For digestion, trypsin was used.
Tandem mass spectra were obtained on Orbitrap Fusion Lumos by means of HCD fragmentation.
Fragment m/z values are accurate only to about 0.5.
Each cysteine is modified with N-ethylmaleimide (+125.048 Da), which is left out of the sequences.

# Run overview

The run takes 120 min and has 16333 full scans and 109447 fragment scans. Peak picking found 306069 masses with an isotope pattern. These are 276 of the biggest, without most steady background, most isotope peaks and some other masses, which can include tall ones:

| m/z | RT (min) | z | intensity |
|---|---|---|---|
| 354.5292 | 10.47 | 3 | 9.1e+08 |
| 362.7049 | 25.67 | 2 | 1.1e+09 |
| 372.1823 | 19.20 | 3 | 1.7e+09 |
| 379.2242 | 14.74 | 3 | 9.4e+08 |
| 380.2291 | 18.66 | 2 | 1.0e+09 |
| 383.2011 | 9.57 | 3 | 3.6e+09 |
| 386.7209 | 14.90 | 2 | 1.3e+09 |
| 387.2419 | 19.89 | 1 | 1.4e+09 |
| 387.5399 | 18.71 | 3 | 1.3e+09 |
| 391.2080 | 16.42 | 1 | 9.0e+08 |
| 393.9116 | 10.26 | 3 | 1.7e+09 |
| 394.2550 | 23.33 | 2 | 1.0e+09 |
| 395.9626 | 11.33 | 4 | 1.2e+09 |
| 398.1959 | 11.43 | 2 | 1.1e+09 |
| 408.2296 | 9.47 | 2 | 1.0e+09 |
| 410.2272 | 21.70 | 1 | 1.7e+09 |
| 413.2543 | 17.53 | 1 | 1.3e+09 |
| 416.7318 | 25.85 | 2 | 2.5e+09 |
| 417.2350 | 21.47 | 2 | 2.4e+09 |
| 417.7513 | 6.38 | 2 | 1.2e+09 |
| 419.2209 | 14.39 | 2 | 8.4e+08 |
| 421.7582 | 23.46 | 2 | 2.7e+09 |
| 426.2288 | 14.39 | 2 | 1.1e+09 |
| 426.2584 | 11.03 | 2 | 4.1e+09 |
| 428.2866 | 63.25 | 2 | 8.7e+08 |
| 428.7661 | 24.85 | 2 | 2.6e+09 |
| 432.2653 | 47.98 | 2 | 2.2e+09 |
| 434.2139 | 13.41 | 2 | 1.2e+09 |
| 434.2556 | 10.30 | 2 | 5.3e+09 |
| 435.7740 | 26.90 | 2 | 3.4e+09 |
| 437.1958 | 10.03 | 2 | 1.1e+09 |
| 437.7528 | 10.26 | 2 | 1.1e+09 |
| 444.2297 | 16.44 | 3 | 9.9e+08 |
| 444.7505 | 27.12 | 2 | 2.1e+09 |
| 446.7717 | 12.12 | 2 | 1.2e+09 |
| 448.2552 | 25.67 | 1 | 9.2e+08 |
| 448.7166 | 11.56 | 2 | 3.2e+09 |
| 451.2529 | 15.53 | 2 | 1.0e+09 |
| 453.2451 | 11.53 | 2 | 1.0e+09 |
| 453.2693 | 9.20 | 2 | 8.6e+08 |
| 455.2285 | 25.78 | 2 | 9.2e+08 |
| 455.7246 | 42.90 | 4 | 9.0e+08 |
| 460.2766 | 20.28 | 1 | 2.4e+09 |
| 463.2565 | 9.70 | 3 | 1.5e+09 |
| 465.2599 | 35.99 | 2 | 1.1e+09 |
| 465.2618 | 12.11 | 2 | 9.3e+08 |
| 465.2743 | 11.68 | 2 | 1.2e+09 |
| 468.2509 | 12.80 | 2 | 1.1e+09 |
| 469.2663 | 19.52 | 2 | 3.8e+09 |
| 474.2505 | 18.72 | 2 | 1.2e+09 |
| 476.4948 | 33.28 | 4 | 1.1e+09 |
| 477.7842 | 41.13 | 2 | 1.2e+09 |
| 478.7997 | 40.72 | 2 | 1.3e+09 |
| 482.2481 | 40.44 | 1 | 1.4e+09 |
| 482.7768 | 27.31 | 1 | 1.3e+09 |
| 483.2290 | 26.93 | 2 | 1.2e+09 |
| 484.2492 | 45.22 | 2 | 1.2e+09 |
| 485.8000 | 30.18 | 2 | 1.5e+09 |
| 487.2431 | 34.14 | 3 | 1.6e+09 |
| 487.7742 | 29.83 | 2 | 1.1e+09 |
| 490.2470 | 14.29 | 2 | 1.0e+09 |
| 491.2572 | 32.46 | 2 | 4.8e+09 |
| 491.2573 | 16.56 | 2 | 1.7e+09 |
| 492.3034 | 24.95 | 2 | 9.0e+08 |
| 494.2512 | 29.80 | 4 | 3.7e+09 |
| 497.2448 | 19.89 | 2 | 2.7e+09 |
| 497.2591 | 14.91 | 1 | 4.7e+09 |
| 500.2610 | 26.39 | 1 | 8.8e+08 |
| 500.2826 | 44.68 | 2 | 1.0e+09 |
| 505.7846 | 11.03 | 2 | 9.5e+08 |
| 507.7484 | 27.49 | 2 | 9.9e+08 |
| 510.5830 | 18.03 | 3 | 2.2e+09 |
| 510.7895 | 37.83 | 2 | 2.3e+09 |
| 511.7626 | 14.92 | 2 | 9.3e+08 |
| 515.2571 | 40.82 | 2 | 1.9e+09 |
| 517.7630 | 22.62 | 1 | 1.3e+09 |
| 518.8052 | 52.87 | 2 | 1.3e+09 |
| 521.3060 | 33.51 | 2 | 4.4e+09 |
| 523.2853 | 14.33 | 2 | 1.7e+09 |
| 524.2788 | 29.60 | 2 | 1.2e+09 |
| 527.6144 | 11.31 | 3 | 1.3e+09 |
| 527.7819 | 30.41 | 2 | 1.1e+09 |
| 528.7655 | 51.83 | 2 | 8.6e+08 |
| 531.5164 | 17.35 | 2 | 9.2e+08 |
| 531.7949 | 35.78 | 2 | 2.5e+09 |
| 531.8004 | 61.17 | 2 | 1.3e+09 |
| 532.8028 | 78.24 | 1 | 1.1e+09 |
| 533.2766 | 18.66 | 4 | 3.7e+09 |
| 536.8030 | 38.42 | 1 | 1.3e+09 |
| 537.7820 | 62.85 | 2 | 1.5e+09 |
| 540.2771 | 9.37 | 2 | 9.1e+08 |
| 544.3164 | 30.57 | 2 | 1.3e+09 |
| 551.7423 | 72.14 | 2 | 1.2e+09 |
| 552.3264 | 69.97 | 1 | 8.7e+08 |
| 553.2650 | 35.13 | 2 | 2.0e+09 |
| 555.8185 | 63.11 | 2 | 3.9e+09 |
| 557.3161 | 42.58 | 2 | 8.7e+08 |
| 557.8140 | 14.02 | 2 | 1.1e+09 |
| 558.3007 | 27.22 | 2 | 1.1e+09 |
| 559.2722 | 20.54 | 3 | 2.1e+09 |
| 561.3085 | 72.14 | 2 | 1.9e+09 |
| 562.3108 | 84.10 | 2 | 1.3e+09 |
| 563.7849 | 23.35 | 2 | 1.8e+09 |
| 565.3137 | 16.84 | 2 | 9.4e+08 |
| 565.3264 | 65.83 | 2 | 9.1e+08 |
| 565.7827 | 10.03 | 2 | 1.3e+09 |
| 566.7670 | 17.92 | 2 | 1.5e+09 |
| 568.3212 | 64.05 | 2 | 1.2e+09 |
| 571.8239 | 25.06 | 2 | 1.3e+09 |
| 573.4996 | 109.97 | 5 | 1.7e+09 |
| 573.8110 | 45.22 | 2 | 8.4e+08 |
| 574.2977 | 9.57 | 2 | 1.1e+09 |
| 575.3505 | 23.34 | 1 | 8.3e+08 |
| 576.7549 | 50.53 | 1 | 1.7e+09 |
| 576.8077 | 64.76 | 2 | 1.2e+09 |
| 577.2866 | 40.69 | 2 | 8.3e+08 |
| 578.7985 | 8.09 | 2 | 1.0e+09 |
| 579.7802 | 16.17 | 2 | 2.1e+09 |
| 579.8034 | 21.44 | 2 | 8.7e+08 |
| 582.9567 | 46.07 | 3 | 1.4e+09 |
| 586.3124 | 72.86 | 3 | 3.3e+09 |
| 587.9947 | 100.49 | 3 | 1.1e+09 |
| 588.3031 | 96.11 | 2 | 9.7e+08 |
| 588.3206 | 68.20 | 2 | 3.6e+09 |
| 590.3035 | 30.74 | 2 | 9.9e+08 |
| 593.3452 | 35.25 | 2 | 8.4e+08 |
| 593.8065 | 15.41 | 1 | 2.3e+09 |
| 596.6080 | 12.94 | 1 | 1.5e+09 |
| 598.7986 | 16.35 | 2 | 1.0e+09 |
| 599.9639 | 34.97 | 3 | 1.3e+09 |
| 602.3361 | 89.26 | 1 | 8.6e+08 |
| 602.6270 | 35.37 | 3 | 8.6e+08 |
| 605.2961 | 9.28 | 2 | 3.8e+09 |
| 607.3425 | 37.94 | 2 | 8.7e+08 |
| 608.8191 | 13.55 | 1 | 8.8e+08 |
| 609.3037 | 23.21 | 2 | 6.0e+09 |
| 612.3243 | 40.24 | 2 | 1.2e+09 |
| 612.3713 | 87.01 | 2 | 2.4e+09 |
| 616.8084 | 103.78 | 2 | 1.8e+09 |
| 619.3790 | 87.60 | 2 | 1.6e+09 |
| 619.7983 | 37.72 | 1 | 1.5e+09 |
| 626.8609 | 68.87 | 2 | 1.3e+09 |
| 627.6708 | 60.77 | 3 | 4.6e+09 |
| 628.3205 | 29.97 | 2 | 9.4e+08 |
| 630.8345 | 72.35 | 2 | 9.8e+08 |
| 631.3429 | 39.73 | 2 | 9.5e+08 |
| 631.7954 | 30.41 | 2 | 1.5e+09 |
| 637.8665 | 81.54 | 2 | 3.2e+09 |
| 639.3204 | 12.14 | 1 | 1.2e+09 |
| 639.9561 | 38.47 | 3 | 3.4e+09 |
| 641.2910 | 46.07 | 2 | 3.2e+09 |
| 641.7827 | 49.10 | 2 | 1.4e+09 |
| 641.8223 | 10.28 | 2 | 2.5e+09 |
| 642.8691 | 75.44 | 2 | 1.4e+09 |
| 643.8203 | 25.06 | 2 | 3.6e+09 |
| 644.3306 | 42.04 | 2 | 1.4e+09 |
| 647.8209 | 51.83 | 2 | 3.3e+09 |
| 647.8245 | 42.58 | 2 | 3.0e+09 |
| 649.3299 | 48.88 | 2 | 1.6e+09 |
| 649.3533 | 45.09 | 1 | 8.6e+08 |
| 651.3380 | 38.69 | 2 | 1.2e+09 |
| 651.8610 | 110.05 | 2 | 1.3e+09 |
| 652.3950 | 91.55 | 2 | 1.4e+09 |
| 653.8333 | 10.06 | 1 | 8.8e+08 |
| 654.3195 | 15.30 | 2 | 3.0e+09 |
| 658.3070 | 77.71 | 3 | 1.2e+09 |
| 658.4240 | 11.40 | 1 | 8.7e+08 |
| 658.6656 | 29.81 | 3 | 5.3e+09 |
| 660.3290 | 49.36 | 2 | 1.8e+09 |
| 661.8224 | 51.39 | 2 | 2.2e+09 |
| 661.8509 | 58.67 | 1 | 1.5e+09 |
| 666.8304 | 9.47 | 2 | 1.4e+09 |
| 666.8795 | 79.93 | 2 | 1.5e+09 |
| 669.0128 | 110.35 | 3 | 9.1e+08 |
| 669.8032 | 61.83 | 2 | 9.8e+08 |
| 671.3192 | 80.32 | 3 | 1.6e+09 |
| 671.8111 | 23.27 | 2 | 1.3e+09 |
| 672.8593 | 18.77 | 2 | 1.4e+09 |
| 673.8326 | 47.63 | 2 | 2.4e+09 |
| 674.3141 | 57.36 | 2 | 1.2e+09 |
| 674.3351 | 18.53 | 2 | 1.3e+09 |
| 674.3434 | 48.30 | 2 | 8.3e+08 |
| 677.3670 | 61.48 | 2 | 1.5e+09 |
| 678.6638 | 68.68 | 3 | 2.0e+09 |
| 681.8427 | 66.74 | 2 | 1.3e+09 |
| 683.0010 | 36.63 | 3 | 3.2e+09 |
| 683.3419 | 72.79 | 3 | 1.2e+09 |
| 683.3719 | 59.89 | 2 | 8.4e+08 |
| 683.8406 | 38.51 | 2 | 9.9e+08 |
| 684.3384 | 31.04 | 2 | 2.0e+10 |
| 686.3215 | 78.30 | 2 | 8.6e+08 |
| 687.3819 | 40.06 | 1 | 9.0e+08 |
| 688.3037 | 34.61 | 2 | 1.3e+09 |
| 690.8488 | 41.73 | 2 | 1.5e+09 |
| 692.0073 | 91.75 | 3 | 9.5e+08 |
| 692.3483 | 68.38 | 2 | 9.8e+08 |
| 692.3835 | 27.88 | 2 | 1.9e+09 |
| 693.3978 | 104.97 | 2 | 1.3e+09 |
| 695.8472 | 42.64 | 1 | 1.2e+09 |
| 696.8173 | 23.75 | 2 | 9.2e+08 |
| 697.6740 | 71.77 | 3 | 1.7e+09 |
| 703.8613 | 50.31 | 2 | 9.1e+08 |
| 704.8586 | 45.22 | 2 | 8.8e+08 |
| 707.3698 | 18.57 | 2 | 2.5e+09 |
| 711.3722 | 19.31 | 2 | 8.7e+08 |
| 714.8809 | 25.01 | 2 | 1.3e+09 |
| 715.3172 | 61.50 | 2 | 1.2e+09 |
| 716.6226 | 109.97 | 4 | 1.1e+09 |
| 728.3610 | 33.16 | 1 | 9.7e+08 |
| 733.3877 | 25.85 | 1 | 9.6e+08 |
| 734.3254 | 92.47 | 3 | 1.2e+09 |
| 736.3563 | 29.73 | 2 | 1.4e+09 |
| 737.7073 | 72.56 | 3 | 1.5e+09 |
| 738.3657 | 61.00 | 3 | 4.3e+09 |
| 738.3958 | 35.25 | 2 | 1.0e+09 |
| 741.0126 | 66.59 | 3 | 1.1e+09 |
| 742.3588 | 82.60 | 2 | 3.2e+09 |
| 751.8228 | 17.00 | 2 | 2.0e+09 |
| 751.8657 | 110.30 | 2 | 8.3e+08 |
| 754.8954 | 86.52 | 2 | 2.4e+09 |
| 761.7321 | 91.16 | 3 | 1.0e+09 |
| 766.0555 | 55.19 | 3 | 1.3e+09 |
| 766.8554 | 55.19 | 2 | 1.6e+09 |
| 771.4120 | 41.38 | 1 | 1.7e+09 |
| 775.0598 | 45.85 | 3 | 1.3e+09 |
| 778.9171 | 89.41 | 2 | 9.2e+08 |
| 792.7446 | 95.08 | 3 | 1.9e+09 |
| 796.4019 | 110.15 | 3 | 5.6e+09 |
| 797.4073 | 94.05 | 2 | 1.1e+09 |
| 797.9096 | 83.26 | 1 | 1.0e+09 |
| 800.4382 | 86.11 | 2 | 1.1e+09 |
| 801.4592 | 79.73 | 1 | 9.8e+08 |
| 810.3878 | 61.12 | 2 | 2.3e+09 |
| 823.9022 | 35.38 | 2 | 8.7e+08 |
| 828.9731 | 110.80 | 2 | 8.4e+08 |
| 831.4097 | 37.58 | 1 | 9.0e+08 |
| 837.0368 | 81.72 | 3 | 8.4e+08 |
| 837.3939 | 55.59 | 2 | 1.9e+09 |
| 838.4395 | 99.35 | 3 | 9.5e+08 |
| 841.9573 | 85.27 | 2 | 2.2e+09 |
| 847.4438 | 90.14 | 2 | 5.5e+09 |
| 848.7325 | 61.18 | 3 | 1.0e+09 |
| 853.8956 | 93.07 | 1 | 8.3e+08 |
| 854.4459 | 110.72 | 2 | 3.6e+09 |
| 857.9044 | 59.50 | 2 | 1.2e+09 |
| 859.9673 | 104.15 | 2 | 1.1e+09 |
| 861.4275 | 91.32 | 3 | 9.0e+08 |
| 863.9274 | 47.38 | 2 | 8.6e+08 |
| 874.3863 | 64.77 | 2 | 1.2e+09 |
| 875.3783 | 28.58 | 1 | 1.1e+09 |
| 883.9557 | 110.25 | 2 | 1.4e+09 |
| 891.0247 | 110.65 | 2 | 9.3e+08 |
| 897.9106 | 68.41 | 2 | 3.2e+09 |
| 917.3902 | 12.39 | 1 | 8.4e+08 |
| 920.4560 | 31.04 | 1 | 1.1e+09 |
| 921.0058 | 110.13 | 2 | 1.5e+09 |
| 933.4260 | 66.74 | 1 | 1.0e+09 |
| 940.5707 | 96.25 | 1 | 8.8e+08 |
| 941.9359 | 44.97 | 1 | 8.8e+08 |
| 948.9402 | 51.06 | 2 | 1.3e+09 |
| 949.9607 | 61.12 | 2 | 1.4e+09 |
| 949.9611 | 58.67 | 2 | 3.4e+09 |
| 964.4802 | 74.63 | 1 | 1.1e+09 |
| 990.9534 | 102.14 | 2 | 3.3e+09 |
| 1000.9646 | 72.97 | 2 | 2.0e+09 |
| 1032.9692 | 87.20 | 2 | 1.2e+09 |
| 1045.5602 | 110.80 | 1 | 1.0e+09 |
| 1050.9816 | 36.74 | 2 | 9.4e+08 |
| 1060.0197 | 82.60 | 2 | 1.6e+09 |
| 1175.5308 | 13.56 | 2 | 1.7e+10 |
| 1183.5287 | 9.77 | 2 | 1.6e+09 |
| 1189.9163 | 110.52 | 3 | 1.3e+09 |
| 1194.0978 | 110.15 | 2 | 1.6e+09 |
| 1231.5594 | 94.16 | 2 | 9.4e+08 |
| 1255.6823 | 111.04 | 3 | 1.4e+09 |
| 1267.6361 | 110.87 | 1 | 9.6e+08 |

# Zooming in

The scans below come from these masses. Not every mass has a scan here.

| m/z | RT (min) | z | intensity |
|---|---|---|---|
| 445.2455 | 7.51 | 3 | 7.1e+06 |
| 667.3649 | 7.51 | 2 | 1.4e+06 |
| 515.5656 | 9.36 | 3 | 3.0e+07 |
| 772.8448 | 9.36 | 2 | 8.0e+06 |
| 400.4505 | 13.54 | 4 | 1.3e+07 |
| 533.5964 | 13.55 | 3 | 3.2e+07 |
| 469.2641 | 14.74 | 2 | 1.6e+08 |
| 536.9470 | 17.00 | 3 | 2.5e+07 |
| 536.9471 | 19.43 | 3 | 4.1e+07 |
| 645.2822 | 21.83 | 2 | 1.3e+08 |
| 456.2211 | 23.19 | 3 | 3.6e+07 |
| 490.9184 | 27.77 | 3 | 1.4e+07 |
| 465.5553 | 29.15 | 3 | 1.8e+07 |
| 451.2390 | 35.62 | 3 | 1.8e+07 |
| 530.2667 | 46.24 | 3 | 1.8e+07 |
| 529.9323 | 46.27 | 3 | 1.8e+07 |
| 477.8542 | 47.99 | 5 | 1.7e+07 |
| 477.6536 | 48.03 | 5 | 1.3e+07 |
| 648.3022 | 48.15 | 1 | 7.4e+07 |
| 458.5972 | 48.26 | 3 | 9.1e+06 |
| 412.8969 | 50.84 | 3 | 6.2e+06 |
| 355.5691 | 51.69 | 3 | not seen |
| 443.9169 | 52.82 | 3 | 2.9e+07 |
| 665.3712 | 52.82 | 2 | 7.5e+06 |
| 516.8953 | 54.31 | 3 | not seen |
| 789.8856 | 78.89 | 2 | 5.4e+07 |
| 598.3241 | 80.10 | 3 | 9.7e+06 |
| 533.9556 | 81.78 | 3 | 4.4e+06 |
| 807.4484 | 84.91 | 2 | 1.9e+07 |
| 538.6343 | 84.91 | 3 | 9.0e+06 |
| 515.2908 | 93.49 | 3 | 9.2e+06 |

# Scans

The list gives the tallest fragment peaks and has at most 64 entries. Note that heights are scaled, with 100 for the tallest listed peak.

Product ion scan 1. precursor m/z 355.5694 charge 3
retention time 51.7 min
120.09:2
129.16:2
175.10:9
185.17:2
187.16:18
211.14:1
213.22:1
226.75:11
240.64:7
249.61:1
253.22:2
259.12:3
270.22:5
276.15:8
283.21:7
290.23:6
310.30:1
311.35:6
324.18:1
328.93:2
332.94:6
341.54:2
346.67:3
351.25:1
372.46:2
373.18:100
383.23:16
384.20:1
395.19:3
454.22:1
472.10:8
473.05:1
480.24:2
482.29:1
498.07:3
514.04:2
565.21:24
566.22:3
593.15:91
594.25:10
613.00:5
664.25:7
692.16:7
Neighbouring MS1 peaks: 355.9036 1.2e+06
Rank 1: LRLPLVPTR
ID confidence: firm
Peaks accounted for: 175.10 y1, 276.15 y2, 373.18 y3, 187.16 y3^2, 472.10 y4, 270.22 b2, 383.23 b3, 480.24 b4, 240.64 b4^2, 346.67 b6^2, 395.19 b7^2, 259.12 y2-NH3, 253.22 b2-NH3, 384.20 b3 iso1, 473.05 y4 iso1

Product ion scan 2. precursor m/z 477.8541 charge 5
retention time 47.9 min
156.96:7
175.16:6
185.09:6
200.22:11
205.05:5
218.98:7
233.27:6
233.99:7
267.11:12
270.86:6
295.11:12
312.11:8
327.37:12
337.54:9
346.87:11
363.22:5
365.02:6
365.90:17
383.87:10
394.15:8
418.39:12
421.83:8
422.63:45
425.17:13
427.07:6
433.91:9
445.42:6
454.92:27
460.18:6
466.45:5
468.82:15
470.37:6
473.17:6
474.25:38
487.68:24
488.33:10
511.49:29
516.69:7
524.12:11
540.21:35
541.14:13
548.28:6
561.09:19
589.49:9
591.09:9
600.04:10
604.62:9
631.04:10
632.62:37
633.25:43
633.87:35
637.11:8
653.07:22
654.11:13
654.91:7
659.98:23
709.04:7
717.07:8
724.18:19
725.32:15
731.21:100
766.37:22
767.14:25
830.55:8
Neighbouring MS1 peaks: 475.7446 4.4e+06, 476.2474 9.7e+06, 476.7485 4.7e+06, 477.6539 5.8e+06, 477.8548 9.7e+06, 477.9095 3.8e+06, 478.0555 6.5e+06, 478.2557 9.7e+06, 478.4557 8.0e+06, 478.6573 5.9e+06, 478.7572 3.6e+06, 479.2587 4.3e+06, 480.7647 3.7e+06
Rank 1: HRGDVYATHGLGPVAQALDIHR with an M+2 precursor
ID confidence: firm
Peaks accounted for: 175.16 y1, 312.11 y2, 425.17 y3, 540.21 y4, 653.07 y5, 724.18 y6, 604.62 b11^2, 633.25 b12^2, 731.21 b14^2, 487.68 b14^3, 766.37 b15^2, 830.55 b16^2, 295.11 y2-NH3, 541.14 y4 iso1

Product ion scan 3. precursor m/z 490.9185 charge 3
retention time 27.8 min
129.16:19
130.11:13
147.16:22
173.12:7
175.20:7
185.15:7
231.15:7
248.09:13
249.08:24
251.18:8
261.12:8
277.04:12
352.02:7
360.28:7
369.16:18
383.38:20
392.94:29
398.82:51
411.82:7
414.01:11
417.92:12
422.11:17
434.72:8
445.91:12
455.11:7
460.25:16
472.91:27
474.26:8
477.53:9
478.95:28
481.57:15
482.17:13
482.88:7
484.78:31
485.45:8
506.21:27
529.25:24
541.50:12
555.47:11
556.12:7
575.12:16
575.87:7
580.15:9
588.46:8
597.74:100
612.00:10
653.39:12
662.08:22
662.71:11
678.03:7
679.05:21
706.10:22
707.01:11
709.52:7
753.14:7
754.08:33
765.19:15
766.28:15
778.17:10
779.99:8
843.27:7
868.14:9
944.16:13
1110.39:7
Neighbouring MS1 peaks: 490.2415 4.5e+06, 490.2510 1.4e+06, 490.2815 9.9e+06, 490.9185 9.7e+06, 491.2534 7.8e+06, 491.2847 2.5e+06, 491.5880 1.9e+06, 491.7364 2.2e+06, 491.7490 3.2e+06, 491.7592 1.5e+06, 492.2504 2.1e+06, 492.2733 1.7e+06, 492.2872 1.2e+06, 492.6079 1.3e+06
Rank 1: FEHLTHMDVITK
ID confidence: firm
Peaks accounted for: 147.16 y1, 248.09 y2, 460.25 y4, 575.12 y5, 706.10 y6, 843.27 y7, 422.11 y7^2, 944.16 y8, 472.91 y8^2, 529.25 y9^2, 597.74 y10^2, 398.82 y10^3, 662.08 y11^2, 277.04 b2, 414.01 b3, 765.19 b6, 383.38 b6^2, 506.21 b8^2, 1110.39 b9, 555.47 b9^2, 612.00 b10^2, 249.08 a2, 484.78 precursor-H2O^3, 707.01 y6 iso1

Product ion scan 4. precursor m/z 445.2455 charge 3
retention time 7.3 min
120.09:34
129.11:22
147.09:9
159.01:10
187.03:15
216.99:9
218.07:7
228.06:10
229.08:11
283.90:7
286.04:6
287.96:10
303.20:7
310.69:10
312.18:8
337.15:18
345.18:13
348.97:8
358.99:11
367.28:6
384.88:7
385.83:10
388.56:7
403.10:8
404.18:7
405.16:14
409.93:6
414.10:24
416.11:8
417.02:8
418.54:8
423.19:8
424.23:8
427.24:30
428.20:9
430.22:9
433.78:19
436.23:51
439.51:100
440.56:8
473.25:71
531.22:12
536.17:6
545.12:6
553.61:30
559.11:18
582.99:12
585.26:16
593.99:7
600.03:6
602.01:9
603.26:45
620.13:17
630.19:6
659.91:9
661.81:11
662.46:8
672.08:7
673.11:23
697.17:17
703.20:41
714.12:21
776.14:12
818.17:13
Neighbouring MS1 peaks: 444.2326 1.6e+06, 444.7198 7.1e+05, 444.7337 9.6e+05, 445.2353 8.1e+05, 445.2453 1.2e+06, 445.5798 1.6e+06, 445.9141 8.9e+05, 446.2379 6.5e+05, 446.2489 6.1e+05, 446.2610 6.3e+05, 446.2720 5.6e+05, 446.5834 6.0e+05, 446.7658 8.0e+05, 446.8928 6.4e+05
Rank 1: KVEENNFGIRK
ID confidence: firm
Peaks accounted for: 147.09 y1, 303.20 y2, 416.11 y3, 473.25 y4, 620.13 y5, 310.69 y5^2, 553.61 y9^2, 603.26 y10^2, 228.06 b2, 600.03 b5, 714.12 b6, 286.04 y2-NH3, 585.26 b10-H2O^2, 439.51 precursor-H2O^3, 120.09 Imm-F

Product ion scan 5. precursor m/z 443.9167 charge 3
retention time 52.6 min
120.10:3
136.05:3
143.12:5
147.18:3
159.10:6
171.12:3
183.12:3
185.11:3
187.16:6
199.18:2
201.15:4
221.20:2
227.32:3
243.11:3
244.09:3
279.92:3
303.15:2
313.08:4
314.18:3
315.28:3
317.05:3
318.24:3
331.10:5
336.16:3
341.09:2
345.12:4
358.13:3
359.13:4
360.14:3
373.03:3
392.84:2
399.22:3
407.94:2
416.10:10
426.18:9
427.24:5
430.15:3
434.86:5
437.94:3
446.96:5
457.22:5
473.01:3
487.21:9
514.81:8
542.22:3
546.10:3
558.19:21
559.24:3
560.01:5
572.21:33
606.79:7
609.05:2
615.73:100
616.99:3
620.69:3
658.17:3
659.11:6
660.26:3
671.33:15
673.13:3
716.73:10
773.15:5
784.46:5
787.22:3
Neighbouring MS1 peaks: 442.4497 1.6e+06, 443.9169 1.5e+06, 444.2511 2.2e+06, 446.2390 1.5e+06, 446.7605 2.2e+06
Rank 1: VSDDELLAAIRK
ID confidence: firm
Peaks accounted for: 303.15 y2, 416.10 y3, 487.21 y4, 558.19 y5, 671.33 y6, 784.46 y7, 514.81 y9^2, 572.21 y10^2, 615.73 y11^2, 546.10 b5, 659.11 b6, 559.24 y5 iso1

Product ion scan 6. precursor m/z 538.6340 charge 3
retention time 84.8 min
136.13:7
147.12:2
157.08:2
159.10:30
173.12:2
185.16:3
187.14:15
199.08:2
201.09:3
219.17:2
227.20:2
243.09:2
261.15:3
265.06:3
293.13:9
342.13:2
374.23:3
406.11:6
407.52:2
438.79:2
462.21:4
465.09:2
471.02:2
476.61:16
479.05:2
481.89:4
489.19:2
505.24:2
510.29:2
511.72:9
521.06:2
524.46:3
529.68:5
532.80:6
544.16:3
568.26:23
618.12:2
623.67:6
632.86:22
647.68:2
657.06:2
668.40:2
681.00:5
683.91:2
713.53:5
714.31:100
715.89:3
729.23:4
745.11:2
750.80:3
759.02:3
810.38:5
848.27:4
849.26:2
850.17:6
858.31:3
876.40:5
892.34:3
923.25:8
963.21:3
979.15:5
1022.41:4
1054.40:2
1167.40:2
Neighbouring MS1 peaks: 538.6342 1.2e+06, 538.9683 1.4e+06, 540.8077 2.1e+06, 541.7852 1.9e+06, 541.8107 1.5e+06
Rank 1: SVYELVLEHGILNK
ID confidence: firm
Peaks accounted for: 147.12 y1, 261.15 y2, 374.23 y3, 544.16 y5, 810.38 y7, 923.25 y8, 462.21 y8^2, 1022.41 y9, 511.72 y9^2, 568.26 y10^2, 632.86 y11^2, 714.31 y12^2, 476.61 y12^3, 187.14 b2, 479.05 b4, 159.10 a2

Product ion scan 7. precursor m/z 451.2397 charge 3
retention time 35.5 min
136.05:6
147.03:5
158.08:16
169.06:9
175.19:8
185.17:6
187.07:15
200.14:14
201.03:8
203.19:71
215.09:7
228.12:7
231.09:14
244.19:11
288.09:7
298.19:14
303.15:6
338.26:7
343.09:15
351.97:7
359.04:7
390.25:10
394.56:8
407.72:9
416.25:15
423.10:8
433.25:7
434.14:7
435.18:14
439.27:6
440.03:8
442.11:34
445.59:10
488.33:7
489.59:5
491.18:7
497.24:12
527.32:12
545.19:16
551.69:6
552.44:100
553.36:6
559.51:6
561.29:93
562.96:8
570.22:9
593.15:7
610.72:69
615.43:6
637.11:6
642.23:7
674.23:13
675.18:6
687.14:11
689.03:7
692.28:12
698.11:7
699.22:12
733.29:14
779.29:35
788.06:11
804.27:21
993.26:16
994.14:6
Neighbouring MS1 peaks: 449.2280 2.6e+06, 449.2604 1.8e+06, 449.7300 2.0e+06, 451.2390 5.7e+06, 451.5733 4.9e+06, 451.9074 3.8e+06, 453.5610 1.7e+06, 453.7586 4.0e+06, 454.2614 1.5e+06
Rank 1: MVQDVSFELRK
ID confidence: firm
Peaks accounted for: 147.03 y1, 303.15 y2, 416.25 y3, 545.19 y4, 692.28 y5, 779.29 y6, 390.25 y6^2, 440.03 y7^2, 993.26 y8, 497.24 y8^2, 561.29 y9^2, 610.72 y10^2, 407.72 y10^3, 231.09 b2, 359.04 b3, 552.44 y9-H2O^2, 642.23 b6-H2O, 203.19 a2, 994.14 y8 iso1

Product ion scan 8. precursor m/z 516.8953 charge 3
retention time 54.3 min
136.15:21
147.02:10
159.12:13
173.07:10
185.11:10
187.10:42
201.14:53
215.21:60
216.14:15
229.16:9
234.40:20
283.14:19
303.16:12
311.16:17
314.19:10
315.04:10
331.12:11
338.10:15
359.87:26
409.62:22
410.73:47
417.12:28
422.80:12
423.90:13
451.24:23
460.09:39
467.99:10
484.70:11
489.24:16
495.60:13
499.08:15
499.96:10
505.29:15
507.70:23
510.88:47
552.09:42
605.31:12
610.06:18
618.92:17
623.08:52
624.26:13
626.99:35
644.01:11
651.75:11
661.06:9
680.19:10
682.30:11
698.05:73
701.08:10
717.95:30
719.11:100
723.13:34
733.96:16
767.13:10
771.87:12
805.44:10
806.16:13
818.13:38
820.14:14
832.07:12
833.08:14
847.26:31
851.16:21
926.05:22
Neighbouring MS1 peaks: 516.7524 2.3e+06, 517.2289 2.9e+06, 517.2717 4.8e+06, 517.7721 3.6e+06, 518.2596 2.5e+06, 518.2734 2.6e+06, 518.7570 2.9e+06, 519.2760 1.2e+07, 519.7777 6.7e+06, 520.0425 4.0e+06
Rank 1: HGFCGACATIYR
ID confidence: firm
Peaks accounted for: 338.10 y2, 552.09 y4, 623.08 y5, 851.16 y6, 626.99 b5, 698.05 b6, 926.05 b7, 499.08 b8^2, 510.88 precursor-H2O^3, 624.26 y5 iso1

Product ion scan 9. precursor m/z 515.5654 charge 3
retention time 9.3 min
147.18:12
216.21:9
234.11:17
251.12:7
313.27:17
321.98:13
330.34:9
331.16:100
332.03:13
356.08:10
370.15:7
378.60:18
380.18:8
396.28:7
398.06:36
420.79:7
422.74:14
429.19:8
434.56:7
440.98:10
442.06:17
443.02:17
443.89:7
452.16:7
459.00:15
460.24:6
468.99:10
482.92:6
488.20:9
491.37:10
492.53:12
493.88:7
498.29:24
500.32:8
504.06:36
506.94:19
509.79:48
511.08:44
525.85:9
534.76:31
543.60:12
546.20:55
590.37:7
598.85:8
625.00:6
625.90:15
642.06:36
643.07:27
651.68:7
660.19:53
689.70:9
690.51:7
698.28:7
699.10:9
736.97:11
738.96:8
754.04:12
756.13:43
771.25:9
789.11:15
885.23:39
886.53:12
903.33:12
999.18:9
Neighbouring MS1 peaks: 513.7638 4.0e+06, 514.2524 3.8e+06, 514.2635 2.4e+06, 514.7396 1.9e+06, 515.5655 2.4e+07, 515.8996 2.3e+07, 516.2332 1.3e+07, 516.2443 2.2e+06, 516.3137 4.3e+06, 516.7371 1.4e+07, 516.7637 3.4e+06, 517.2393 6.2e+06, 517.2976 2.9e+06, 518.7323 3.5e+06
Rank 1: MEHIMNENSQPSK
ID confidence: firm
Peaks accounted for: 147.18 y1, 234.11 y2, 331.16 y3, 459.00 y4, 546.20 y5, 660.19 y6, 789.11 y7, 903.33 y8, 452.16 y8^2, 398.06 b3, 511.08 b4, 642.06 b5, 756.13 b6, 378.60 b6^2, 885.23 b7, 999.18 b8, 500.32 b8^2, 543.60 b9^2, 442.06 y4-NH3, 698.28 y12-H2O^2, 534.76 b9-H2O^2, 598.85 b10-H2O^2, 509.79 precursor-H2O^3

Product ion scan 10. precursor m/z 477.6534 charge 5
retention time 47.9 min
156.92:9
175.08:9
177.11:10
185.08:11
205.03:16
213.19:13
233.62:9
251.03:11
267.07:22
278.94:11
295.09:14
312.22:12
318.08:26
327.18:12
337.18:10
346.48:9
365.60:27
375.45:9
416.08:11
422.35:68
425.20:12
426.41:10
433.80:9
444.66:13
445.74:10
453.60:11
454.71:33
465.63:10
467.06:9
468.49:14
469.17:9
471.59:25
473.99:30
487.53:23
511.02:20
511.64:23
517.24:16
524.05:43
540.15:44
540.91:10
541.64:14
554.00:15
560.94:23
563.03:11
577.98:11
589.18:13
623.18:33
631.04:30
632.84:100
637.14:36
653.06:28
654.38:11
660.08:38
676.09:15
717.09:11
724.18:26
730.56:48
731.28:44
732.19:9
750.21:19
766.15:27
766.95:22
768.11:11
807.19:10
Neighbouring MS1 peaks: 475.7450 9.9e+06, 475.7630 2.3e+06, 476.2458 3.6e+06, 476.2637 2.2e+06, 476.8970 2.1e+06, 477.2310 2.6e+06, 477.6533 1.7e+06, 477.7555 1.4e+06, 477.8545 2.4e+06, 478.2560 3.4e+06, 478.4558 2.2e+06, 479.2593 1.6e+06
Rank 1: HRGDVYATHGLGPVAQALDIHR with an M+1 precursor
ID confidence: firm
Peaks accounted for: 175.08 y1, 425.20 y3, 540.15 y4, 653.06 y5, 724.18 y6, 233.62 b4^2, 632.84 b12^2, 422.35 b12^3, 454.71 b13^3, 730.56 b14^2, 766.15 b15^2

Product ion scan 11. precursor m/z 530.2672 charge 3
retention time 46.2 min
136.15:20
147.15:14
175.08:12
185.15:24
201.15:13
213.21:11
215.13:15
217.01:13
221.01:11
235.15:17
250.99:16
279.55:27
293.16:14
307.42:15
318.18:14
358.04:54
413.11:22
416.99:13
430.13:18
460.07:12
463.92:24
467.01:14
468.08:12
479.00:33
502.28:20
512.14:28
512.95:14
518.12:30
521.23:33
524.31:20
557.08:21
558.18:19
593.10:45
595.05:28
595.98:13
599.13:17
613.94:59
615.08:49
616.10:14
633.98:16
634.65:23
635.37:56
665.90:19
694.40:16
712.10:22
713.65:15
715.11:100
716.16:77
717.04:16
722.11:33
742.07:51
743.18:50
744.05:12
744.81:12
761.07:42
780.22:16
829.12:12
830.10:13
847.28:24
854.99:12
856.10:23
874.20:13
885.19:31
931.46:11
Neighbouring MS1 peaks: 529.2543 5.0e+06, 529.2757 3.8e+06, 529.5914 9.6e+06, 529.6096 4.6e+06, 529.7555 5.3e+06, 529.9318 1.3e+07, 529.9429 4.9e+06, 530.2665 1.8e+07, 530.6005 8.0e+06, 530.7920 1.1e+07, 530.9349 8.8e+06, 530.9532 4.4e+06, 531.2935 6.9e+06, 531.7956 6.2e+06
Rank 1: EQSHMFITGPDVVK with an M+1 precursor
ID confidence: firm
Peaks accounted for: 147.15 y1, 358.04 y7^2, 665.90 y12^2

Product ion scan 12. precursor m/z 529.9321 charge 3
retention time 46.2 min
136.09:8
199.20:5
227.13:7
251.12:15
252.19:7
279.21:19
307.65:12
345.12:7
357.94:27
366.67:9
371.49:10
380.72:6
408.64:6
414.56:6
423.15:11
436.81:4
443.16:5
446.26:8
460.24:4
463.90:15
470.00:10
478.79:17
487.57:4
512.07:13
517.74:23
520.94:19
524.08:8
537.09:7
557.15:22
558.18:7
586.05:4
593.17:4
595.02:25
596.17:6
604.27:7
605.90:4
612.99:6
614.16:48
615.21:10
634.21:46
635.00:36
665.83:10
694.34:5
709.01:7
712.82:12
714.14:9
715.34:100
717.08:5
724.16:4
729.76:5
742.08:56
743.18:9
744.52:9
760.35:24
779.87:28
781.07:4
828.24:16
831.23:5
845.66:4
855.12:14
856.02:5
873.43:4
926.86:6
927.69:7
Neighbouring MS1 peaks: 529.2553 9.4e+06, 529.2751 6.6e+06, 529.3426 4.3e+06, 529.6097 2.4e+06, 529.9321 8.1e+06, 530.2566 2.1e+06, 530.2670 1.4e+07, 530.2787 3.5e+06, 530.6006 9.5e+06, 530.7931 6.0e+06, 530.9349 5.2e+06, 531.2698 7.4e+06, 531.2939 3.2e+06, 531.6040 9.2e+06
Rank 1: EQSHMFITGPDVVK
ID confidence: firm
Peaks accounted for: 460.24 y4, 557.15 y5, 279.21 y5^2, 614.16 y6, 715.34 y7, 357.94 y7^2, 828.24 y8, 414.56 y8^2, 665.83 y12^2, 729.76 y13^2, 760.35 b6, 380.72 b6^2, 873.43 b7, 487.57 b8^2, 443.16 y4-NH3, 463.90 b4-H2O, 595.02 b5-H2O, 742.08 b6-H2O, 478.79 b8-H2O^2, 524.08 precursor-H2O^3, 558.18 y5 iso1, 615.21 y6 iso1

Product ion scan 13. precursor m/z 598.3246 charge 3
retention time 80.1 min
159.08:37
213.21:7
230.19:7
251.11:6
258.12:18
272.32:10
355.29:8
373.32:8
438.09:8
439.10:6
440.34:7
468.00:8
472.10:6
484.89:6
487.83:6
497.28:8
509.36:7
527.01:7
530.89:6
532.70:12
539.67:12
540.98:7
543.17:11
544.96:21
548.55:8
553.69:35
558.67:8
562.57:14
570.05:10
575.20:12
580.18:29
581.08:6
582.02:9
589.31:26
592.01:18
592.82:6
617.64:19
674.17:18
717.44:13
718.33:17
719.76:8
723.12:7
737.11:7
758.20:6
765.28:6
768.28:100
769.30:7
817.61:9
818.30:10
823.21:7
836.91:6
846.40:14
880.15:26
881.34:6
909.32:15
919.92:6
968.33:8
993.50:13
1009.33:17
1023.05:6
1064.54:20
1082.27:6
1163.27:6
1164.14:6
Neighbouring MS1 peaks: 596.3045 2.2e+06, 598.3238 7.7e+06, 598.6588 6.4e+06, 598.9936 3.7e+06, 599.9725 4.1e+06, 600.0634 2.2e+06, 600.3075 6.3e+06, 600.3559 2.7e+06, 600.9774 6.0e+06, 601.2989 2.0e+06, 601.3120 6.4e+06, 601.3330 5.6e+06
Rank 1: TGVTSLAVAIGTAHGFYK
ID confidence: firm
Peaks accounted for: 993.50 y9, 1064.54 y10, 532.70 y10^2, 617.64 y12^2, 674.17 y13^2, 718.33 y14^2, 768.28 y15^2, 818.30 y16^2, 846.40 y17^2, 159.08 b2, 258.12 b3, 230.19 a3

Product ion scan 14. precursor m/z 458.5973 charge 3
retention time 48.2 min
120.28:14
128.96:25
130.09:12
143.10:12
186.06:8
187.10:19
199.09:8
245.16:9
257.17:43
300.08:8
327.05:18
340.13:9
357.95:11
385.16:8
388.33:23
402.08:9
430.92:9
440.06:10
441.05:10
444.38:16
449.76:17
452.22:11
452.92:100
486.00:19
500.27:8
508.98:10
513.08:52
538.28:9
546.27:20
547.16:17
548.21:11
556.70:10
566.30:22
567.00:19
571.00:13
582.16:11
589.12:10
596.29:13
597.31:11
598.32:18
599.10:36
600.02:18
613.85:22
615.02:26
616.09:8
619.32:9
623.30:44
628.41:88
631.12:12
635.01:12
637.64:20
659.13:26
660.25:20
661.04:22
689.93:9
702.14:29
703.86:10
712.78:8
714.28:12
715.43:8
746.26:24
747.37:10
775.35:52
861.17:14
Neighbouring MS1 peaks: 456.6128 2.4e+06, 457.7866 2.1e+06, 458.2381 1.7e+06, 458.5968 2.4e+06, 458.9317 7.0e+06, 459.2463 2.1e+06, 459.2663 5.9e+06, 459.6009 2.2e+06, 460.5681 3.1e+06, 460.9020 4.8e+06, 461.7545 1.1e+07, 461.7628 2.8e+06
Rank 1: KIDELFDLRPK
ID confidence: firm
Peaks accounted for: 513.08 y4, 257.17 y4^2, 628.41 y5, 775.35 y6, 388.33 y6^2, 623.30 y10^2, 486.00 b4, 599.10 b5, 300.08 b5^2, 746.26 b6, 861.17 b7, 128.96 y1-H2O, 600.02 b5 iso1, 747.37 b6 iso1

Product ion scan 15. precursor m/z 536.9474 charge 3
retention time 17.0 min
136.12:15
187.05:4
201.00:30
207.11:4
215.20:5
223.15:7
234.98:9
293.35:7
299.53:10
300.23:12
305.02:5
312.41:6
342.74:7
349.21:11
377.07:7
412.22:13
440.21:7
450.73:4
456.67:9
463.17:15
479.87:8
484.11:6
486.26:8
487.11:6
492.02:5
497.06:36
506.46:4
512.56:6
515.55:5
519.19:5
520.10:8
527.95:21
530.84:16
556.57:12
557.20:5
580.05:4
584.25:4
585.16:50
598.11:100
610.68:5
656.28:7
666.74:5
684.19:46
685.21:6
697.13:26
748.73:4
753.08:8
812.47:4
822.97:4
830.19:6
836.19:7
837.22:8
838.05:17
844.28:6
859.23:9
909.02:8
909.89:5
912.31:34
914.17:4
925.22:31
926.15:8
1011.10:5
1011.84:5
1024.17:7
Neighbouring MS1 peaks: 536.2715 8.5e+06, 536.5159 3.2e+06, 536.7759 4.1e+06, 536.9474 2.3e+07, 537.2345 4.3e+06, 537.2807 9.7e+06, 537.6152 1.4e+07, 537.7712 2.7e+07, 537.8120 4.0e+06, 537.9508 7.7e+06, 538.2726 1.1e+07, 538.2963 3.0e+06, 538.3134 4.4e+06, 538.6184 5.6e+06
Rank 1: RVETVVCVTGQHR
ID confidence: firm
Peaks accounted for: 440.21 y3, 497.06 y4, 598.11 y5, 299.53 y5^2, 697.13 y6, 349.21 y6^2, 925.22 y7, 463.17 y7^2, 512.56 y8^2, 684.19 b6, 912.31 b7, 456.67 b7^2, 556.57 b9^2, 585.16 b5 or b10^2, 530.84 precursor-H2O^3, 685.21 b6 iso1, 926.15 y7 iso1

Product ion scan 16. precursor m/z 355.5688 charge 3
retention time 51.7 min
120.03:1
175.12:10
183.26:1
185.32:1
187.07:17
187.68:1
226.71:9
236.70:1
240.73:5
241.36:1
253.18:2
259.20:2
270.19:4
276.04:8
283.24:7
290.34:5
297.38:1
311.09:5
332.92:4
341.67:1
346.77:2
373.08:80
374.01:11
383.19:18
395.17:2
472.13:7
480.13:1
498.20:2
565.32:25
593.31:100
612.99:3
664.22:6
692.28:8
Same precursor as scan 1 and at about the same time. Recurring here: scan 1's b4^2, b6^2, b7^2, y1, y2, y3, y3^2 and y4.
Rank 1: LRLPLVPTR
ID confidence: firm
Peaks accounted for: 175.12 y1, 276.04 y2, 373.08 y3, 187.07 y3^2, 472.13 y4, 270.19 b2, 383.19 b3, 240.73 b4^2, 593.31 b5, 692.28 b6, 346.77 b6^2, 395.17 b7^2, 565.32 a5, 374.01 y3 iso1

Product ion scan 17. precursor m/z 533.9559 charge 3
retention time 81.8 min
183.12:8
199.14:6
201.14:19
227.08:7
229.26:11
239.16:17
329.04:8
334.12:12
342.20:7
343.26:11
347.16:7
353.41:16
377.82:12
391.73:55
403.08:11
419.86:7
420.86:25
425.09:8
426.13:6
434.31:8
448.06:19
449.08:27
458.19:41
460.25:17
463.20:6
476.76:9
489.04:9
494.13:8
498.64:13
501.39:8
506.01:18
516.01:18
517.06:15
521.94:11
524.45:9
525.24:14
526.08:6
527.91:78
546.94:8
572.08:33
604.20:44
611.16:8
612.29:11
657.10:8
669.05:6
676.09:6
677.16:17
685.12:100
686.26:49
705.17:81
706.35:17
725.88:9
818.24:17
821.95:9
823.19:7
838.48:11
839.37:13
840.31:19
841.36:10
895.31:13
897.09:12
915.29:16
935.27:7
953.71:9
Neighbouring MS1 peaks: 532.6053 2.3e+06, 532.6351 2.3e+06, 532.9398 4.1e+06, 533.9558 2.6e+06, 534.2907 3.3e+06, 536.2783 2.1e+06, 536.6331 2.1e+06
Rank 1: THWFLPLTGVTAEK
ID confidence: firm
Peaks accounted for: 347.16 y3, 448.06 y4, 604.20 y6, 705.17 y7, 818.24 y8, 915.29 y9, 458.19 y9^2, 425.09 b3, 572.08 b4, 685.12 b5, 343.26 b5^2, 391.73 b6^2, 895.31 b7, 498.64 b8^2, 329.04 y3-H2O, 527.91 precursor-H2O^3, 686.26 b5 iso1, 706.35 y7 iso1

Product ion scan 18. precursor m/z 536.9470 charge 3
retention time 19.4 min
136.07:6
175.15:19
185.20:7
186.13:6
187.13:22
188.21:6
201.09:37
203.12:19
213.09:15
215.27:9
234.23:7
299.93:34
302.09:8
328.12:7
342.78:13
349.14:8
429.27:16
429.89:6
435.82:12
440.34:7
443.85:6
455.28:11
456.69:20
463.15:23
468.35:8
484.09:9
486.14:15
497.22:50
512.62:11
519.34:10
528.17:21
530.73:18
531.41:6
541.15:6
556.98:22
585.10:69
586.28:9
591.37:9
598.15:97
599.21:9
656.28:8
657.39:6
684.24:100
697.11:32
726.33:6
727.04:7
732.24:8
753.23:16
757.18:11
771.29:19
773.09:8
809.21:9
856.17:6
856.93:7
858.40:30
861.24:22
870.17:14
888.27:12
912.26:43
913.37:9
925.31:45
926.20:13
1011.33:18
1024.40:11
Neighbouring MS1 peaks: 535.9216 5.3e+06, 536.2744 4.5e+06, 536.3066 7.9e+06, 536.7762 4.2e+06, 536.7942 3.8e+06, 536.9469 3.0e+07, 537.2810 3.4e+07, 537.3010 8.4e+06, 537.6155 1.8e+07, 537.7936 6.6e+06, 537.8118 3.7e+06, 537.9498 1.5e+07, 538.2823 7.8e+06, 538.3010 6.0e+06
The same precursor as scan 15, but 2 min later. The peaks in common include scan 15's y4, y5, y5^2, y6, y6^2, y7, y7^2 and y8^2.
Rank 1: RVETVVCVTGQHR
ID confidence: firm
Peaks accounted for: 175.15 y1, 440.34 y3, 497.22 y4, 598.15 y5, 299.93 y5^2, 697.11 y6, 349.14 y6^2, 925.31 y7, 463.15 y7^2, 1024.40 y8, 512.62 y8^2, 727.04 y12^2, 486.14 b4, 684.24 b6, 342.78 b6^2, 912.26 b7, 456.69 b7^2, 1011.33 b8, 556.98 b9^2, 585.10 b5 or b10^2, 599.21 y5 iso1, 913.37 b7 iso1, 926.20 y7 iso1

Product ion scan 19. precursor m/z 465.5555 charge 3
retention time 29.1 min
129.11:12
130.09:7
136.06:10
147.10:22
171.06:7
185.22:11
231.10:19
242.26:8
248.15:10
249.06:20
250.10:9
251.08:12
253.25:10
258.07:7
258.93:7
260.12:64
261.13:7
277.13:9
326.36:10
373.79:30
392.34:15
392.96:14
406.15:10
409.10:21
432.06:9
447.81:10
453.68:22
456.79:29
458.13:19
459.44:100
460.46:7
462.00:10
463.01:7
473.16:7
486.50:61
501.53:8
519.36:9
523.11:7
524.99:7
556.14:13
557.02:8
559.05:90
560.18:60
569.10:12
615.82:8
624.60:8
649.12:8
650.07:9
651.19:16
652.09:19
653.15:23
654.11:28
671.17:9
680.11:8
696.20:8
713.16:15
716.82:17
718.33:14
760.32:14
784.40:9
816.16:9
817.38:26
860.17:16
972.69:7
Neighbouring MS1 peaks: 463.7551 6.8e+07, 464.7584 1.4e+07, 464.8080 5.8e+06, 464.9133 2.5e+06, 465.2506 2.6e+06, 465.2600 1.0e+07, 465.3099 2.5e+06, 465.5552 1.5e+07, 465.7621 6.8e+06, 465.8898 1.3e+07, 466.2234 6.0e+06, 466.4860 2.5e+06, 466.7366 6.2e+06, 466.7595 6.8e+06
Rank 1: QFFGMSQHGDLK
ID confidence: firm
Peaks accounted for: 147.10 y1, 260.12 y2, 432.06 y4, 784.40 y7, 392.96 y7^2, 458.13 y8^2, 972.69 y9, 486.50 y9^2, 373.79 y10^3, 129.11 y1-H2O, 242.26 y2-H2O, 258.07 b2-H2O, 406.15 b3-NH3, 473.16 b8-H2O^2, 615.82 b11-H2O^2, 248.15 a2, 459.44 precursor-H2O^3

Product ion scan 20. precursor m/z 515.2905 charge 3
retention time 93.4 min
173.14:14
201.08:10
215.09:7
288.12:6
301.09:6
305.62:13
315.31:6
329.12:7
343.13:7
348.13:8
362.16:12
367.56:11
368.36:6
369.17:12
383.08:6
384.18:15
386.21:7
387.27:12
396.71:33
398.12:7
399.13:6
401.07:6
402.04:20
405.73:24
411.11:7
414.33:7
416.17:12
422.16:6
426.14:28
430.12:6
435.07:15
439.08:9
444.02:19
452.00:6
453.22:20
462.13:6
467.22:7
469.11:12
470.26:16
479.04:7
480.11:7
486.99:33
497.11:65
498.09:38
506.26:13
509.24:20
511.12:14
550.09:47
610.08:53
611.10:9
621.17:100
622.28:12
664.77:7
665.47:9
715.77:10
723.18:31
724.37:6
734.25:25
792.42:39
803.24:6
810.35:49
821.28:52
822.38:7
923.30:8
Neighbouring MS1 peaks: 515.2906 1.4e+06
Rank 1: QRPEVLSIADIFR
ID confidence: firm
Peaks accounted for: 435.07 y3, 550.09 y4, 621.17 y5, 734.25 y6, 367.56 y6^2, 821.28 y7, 411.11 y7^2, 511.12 b4, 610.08 b5, 305.62 b5^2, 723.18 b6, 362.16 b6^2, 810.35 b7, 405.73 b7^2, 923.30 b8, 462.13 b8^2, 803.24 y7-H2O, 402.04 y7-H2O^2, 396.71 b7-H2O^2, 453.22 b8-H2O^2, 509.24 precursor-H2O^3, 611.10 b5 iso1, 622.28 y5 iso1, 724.37 b6 iso1, 822.38 y7 iso1

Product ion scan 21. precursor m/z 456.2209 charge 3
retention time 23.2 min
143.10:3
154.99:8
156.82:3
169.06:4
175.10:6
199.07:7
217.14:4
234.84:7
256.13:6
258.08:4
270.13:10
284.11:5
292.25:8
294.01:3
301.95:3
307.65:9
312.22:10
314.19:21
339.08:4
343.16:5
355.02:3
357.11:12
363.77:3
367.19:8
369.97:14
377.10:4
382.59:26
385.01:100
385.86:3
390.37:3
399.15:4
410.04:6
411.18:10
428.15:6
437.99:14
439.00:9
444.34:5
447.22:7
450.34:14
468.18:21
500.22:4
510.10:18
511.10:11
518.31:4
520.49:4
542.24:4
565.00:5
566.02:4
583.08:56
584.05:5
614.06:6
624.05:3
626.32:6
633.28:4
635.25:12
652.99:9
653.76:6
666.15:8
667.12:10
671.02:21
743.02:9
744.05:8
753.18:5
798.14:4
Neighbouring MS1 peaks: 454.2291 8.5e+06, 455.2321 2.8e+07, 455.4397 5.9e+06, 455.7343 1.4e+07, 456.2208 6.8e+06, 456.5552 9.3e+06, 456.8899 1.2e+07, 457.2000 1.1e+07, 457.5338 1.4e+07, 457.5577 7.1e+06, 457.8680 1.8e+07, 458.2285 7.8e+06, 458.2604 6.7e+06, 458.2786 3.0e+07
Rank 1: PWDTNGIDGVHR
ID confidence: firm
Peaks accounted for: 175.10 y1, 312.22 y2, 411.18 y3, 468.18 y4, 583.08 y5, 292.25 y5^2, 753.18 y7, 377.10 y7^2, 542.24 y10^2, 635.25 y11^2, 284.11 b2, 399.15 b3, 500.22 b4, 614.06 b5, 671.02 b6, 256.13 a2, 584.05 y5 iso1

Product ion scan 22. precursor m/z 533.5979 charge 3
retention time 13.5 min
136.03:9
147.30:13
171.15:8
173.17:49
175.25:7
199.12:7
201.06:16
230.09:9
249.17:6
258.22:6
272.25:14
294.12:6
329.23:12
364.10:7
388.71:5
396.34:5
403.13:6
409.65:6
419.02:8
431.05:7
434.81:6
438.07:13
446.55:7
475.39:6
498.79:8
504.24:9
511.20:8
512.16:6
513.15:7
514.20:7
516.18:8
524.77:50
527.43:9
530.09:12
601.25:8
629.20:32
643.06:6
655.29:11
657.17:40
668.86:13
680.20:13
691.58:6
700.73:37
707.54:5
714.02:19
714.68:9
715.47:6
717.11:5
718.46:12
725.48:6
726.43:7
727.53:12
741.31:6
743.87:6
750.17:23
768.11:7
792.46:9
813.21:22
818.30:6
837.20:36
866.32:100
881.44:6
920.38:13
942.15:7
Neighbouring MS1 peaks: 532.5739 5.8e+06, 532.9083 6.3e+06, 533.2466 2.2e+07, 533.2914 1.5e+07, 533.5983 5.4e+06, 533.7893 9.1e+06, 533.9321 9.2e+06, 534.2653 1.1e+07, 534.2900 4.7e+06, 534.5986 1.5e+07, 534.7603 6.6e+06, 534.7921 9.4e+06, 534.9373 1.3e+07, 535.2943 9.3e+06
Rank 1: VVDRDEVEPEHFK
ID confidence: firm
Peaks accounted for: 294.12 y2, 431.05 y3, 657.17 y5, 329.23 y5^2, 700.73 y11^2, 750.17 y12^2, 199.12 b2, 714.02 b6, 813.21 b7, 511.20 b9-H2O^2, 171.15 a2, 527.43 precursor-H2O^3

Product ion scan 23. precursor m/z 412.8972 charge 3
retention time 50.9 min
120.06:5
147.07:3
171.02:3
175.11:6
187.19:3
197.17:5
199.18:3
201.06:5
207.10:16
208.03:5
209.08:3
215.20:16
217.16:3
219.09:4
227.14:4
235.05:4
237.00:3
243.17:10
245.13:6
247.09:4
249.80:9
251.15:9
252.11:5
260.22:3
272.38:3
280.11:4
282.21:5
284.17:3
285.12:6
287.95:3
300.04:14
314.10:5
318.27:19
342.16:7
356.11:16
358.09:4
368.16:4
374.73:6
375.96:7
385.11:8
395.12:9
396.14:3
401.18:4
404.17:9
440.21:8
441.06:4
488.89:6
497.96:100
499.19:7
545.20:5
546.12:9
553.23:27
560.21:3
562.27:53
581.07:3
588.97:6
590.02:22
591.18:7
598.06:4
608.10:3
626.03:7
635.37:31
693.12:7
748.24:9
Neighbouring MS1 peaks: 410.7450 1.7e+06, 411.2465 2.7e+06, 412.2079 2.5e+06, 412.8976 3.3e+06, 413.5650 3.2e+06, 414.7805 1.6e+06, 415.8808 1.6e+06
Rank 1: IEDMIHPLIR
ID confidence: firm
Peaks accounted for: 175.11 y1, 401.18 y3, 249.80 y4^2, 635.37 y5, 318.27 y5^2, 748.24 y6, 497.96 y8^2, 562.27 y9^2, 243.17 b2, 358.09 b3, 553.23 y9-H2O^2

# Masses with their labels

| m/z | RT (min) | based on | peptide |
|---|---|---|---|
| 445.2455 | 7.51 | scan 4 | KVEENNFGIRK |
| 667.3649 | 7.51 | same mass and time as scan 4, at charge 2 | KVEENNFGIRK |
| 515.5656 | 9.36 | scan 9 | MEHIMNENSQPSK |
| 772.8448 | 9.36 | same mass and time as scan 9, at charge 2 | MEHIMNENSQPSK |
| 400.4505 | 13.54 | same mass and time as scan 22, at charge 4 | VVDRDEVEPEHFK |
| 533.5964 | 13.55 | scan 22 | VVDRDEVEPEHFK |
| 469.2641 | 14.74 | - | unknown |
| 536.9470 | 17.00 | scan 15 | RVETVVCVTGQHR |
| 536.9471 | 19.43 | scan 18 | RVETVVCVTGQHR |
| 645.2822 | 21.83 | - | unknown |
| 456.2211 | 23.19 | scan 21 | PWDTNGIDGVHR |
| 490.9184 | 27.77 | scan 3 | FEHLTHMDVITK |
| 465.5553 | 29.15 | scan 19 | QFFGMSQHGDLK |
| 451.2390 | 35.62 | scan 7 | MVQDVSFELRK |
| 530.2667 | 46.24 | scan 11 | EQSHMFITGPDVVK with an M+1 precursor |
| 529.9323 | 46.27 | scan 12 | EQSHMFITGPDVVK |
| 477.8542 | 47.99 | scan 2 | HRGDVYATHGLGPVAQALDIHR with an M+2 precursor |
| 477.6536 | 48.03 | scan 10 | HRGDVYATHGLGPVAQALDIHR with an M+1 precursor |
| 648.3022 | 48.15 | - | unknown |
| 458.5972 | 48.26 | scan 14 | KIDELFDLRPK |
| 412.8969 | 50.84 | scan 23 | IEDMIHPLIR |
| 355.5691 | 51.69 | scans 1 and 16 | LRLPLVPTR |
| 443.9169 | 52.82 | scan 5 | VSDDELLAAIRK |
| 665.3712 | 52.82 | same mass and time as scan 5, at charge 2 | VSDDELLAAIRK |
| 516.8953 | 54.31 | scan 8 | HGFCGACATIYR |
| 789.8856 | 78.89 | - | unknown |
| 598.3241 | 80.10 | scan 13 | TGVTSLAVAIGTAHGFYK |
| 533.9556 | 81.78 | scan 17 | THWFLPLTGVTAEK |
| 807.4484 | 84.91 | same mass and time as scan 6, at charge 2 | SVYELVLEHGILNK |
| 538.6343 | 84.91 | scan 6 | SVYELVLEHGILNK |
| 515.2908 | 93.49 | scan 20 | QRPEVLSIADIFR |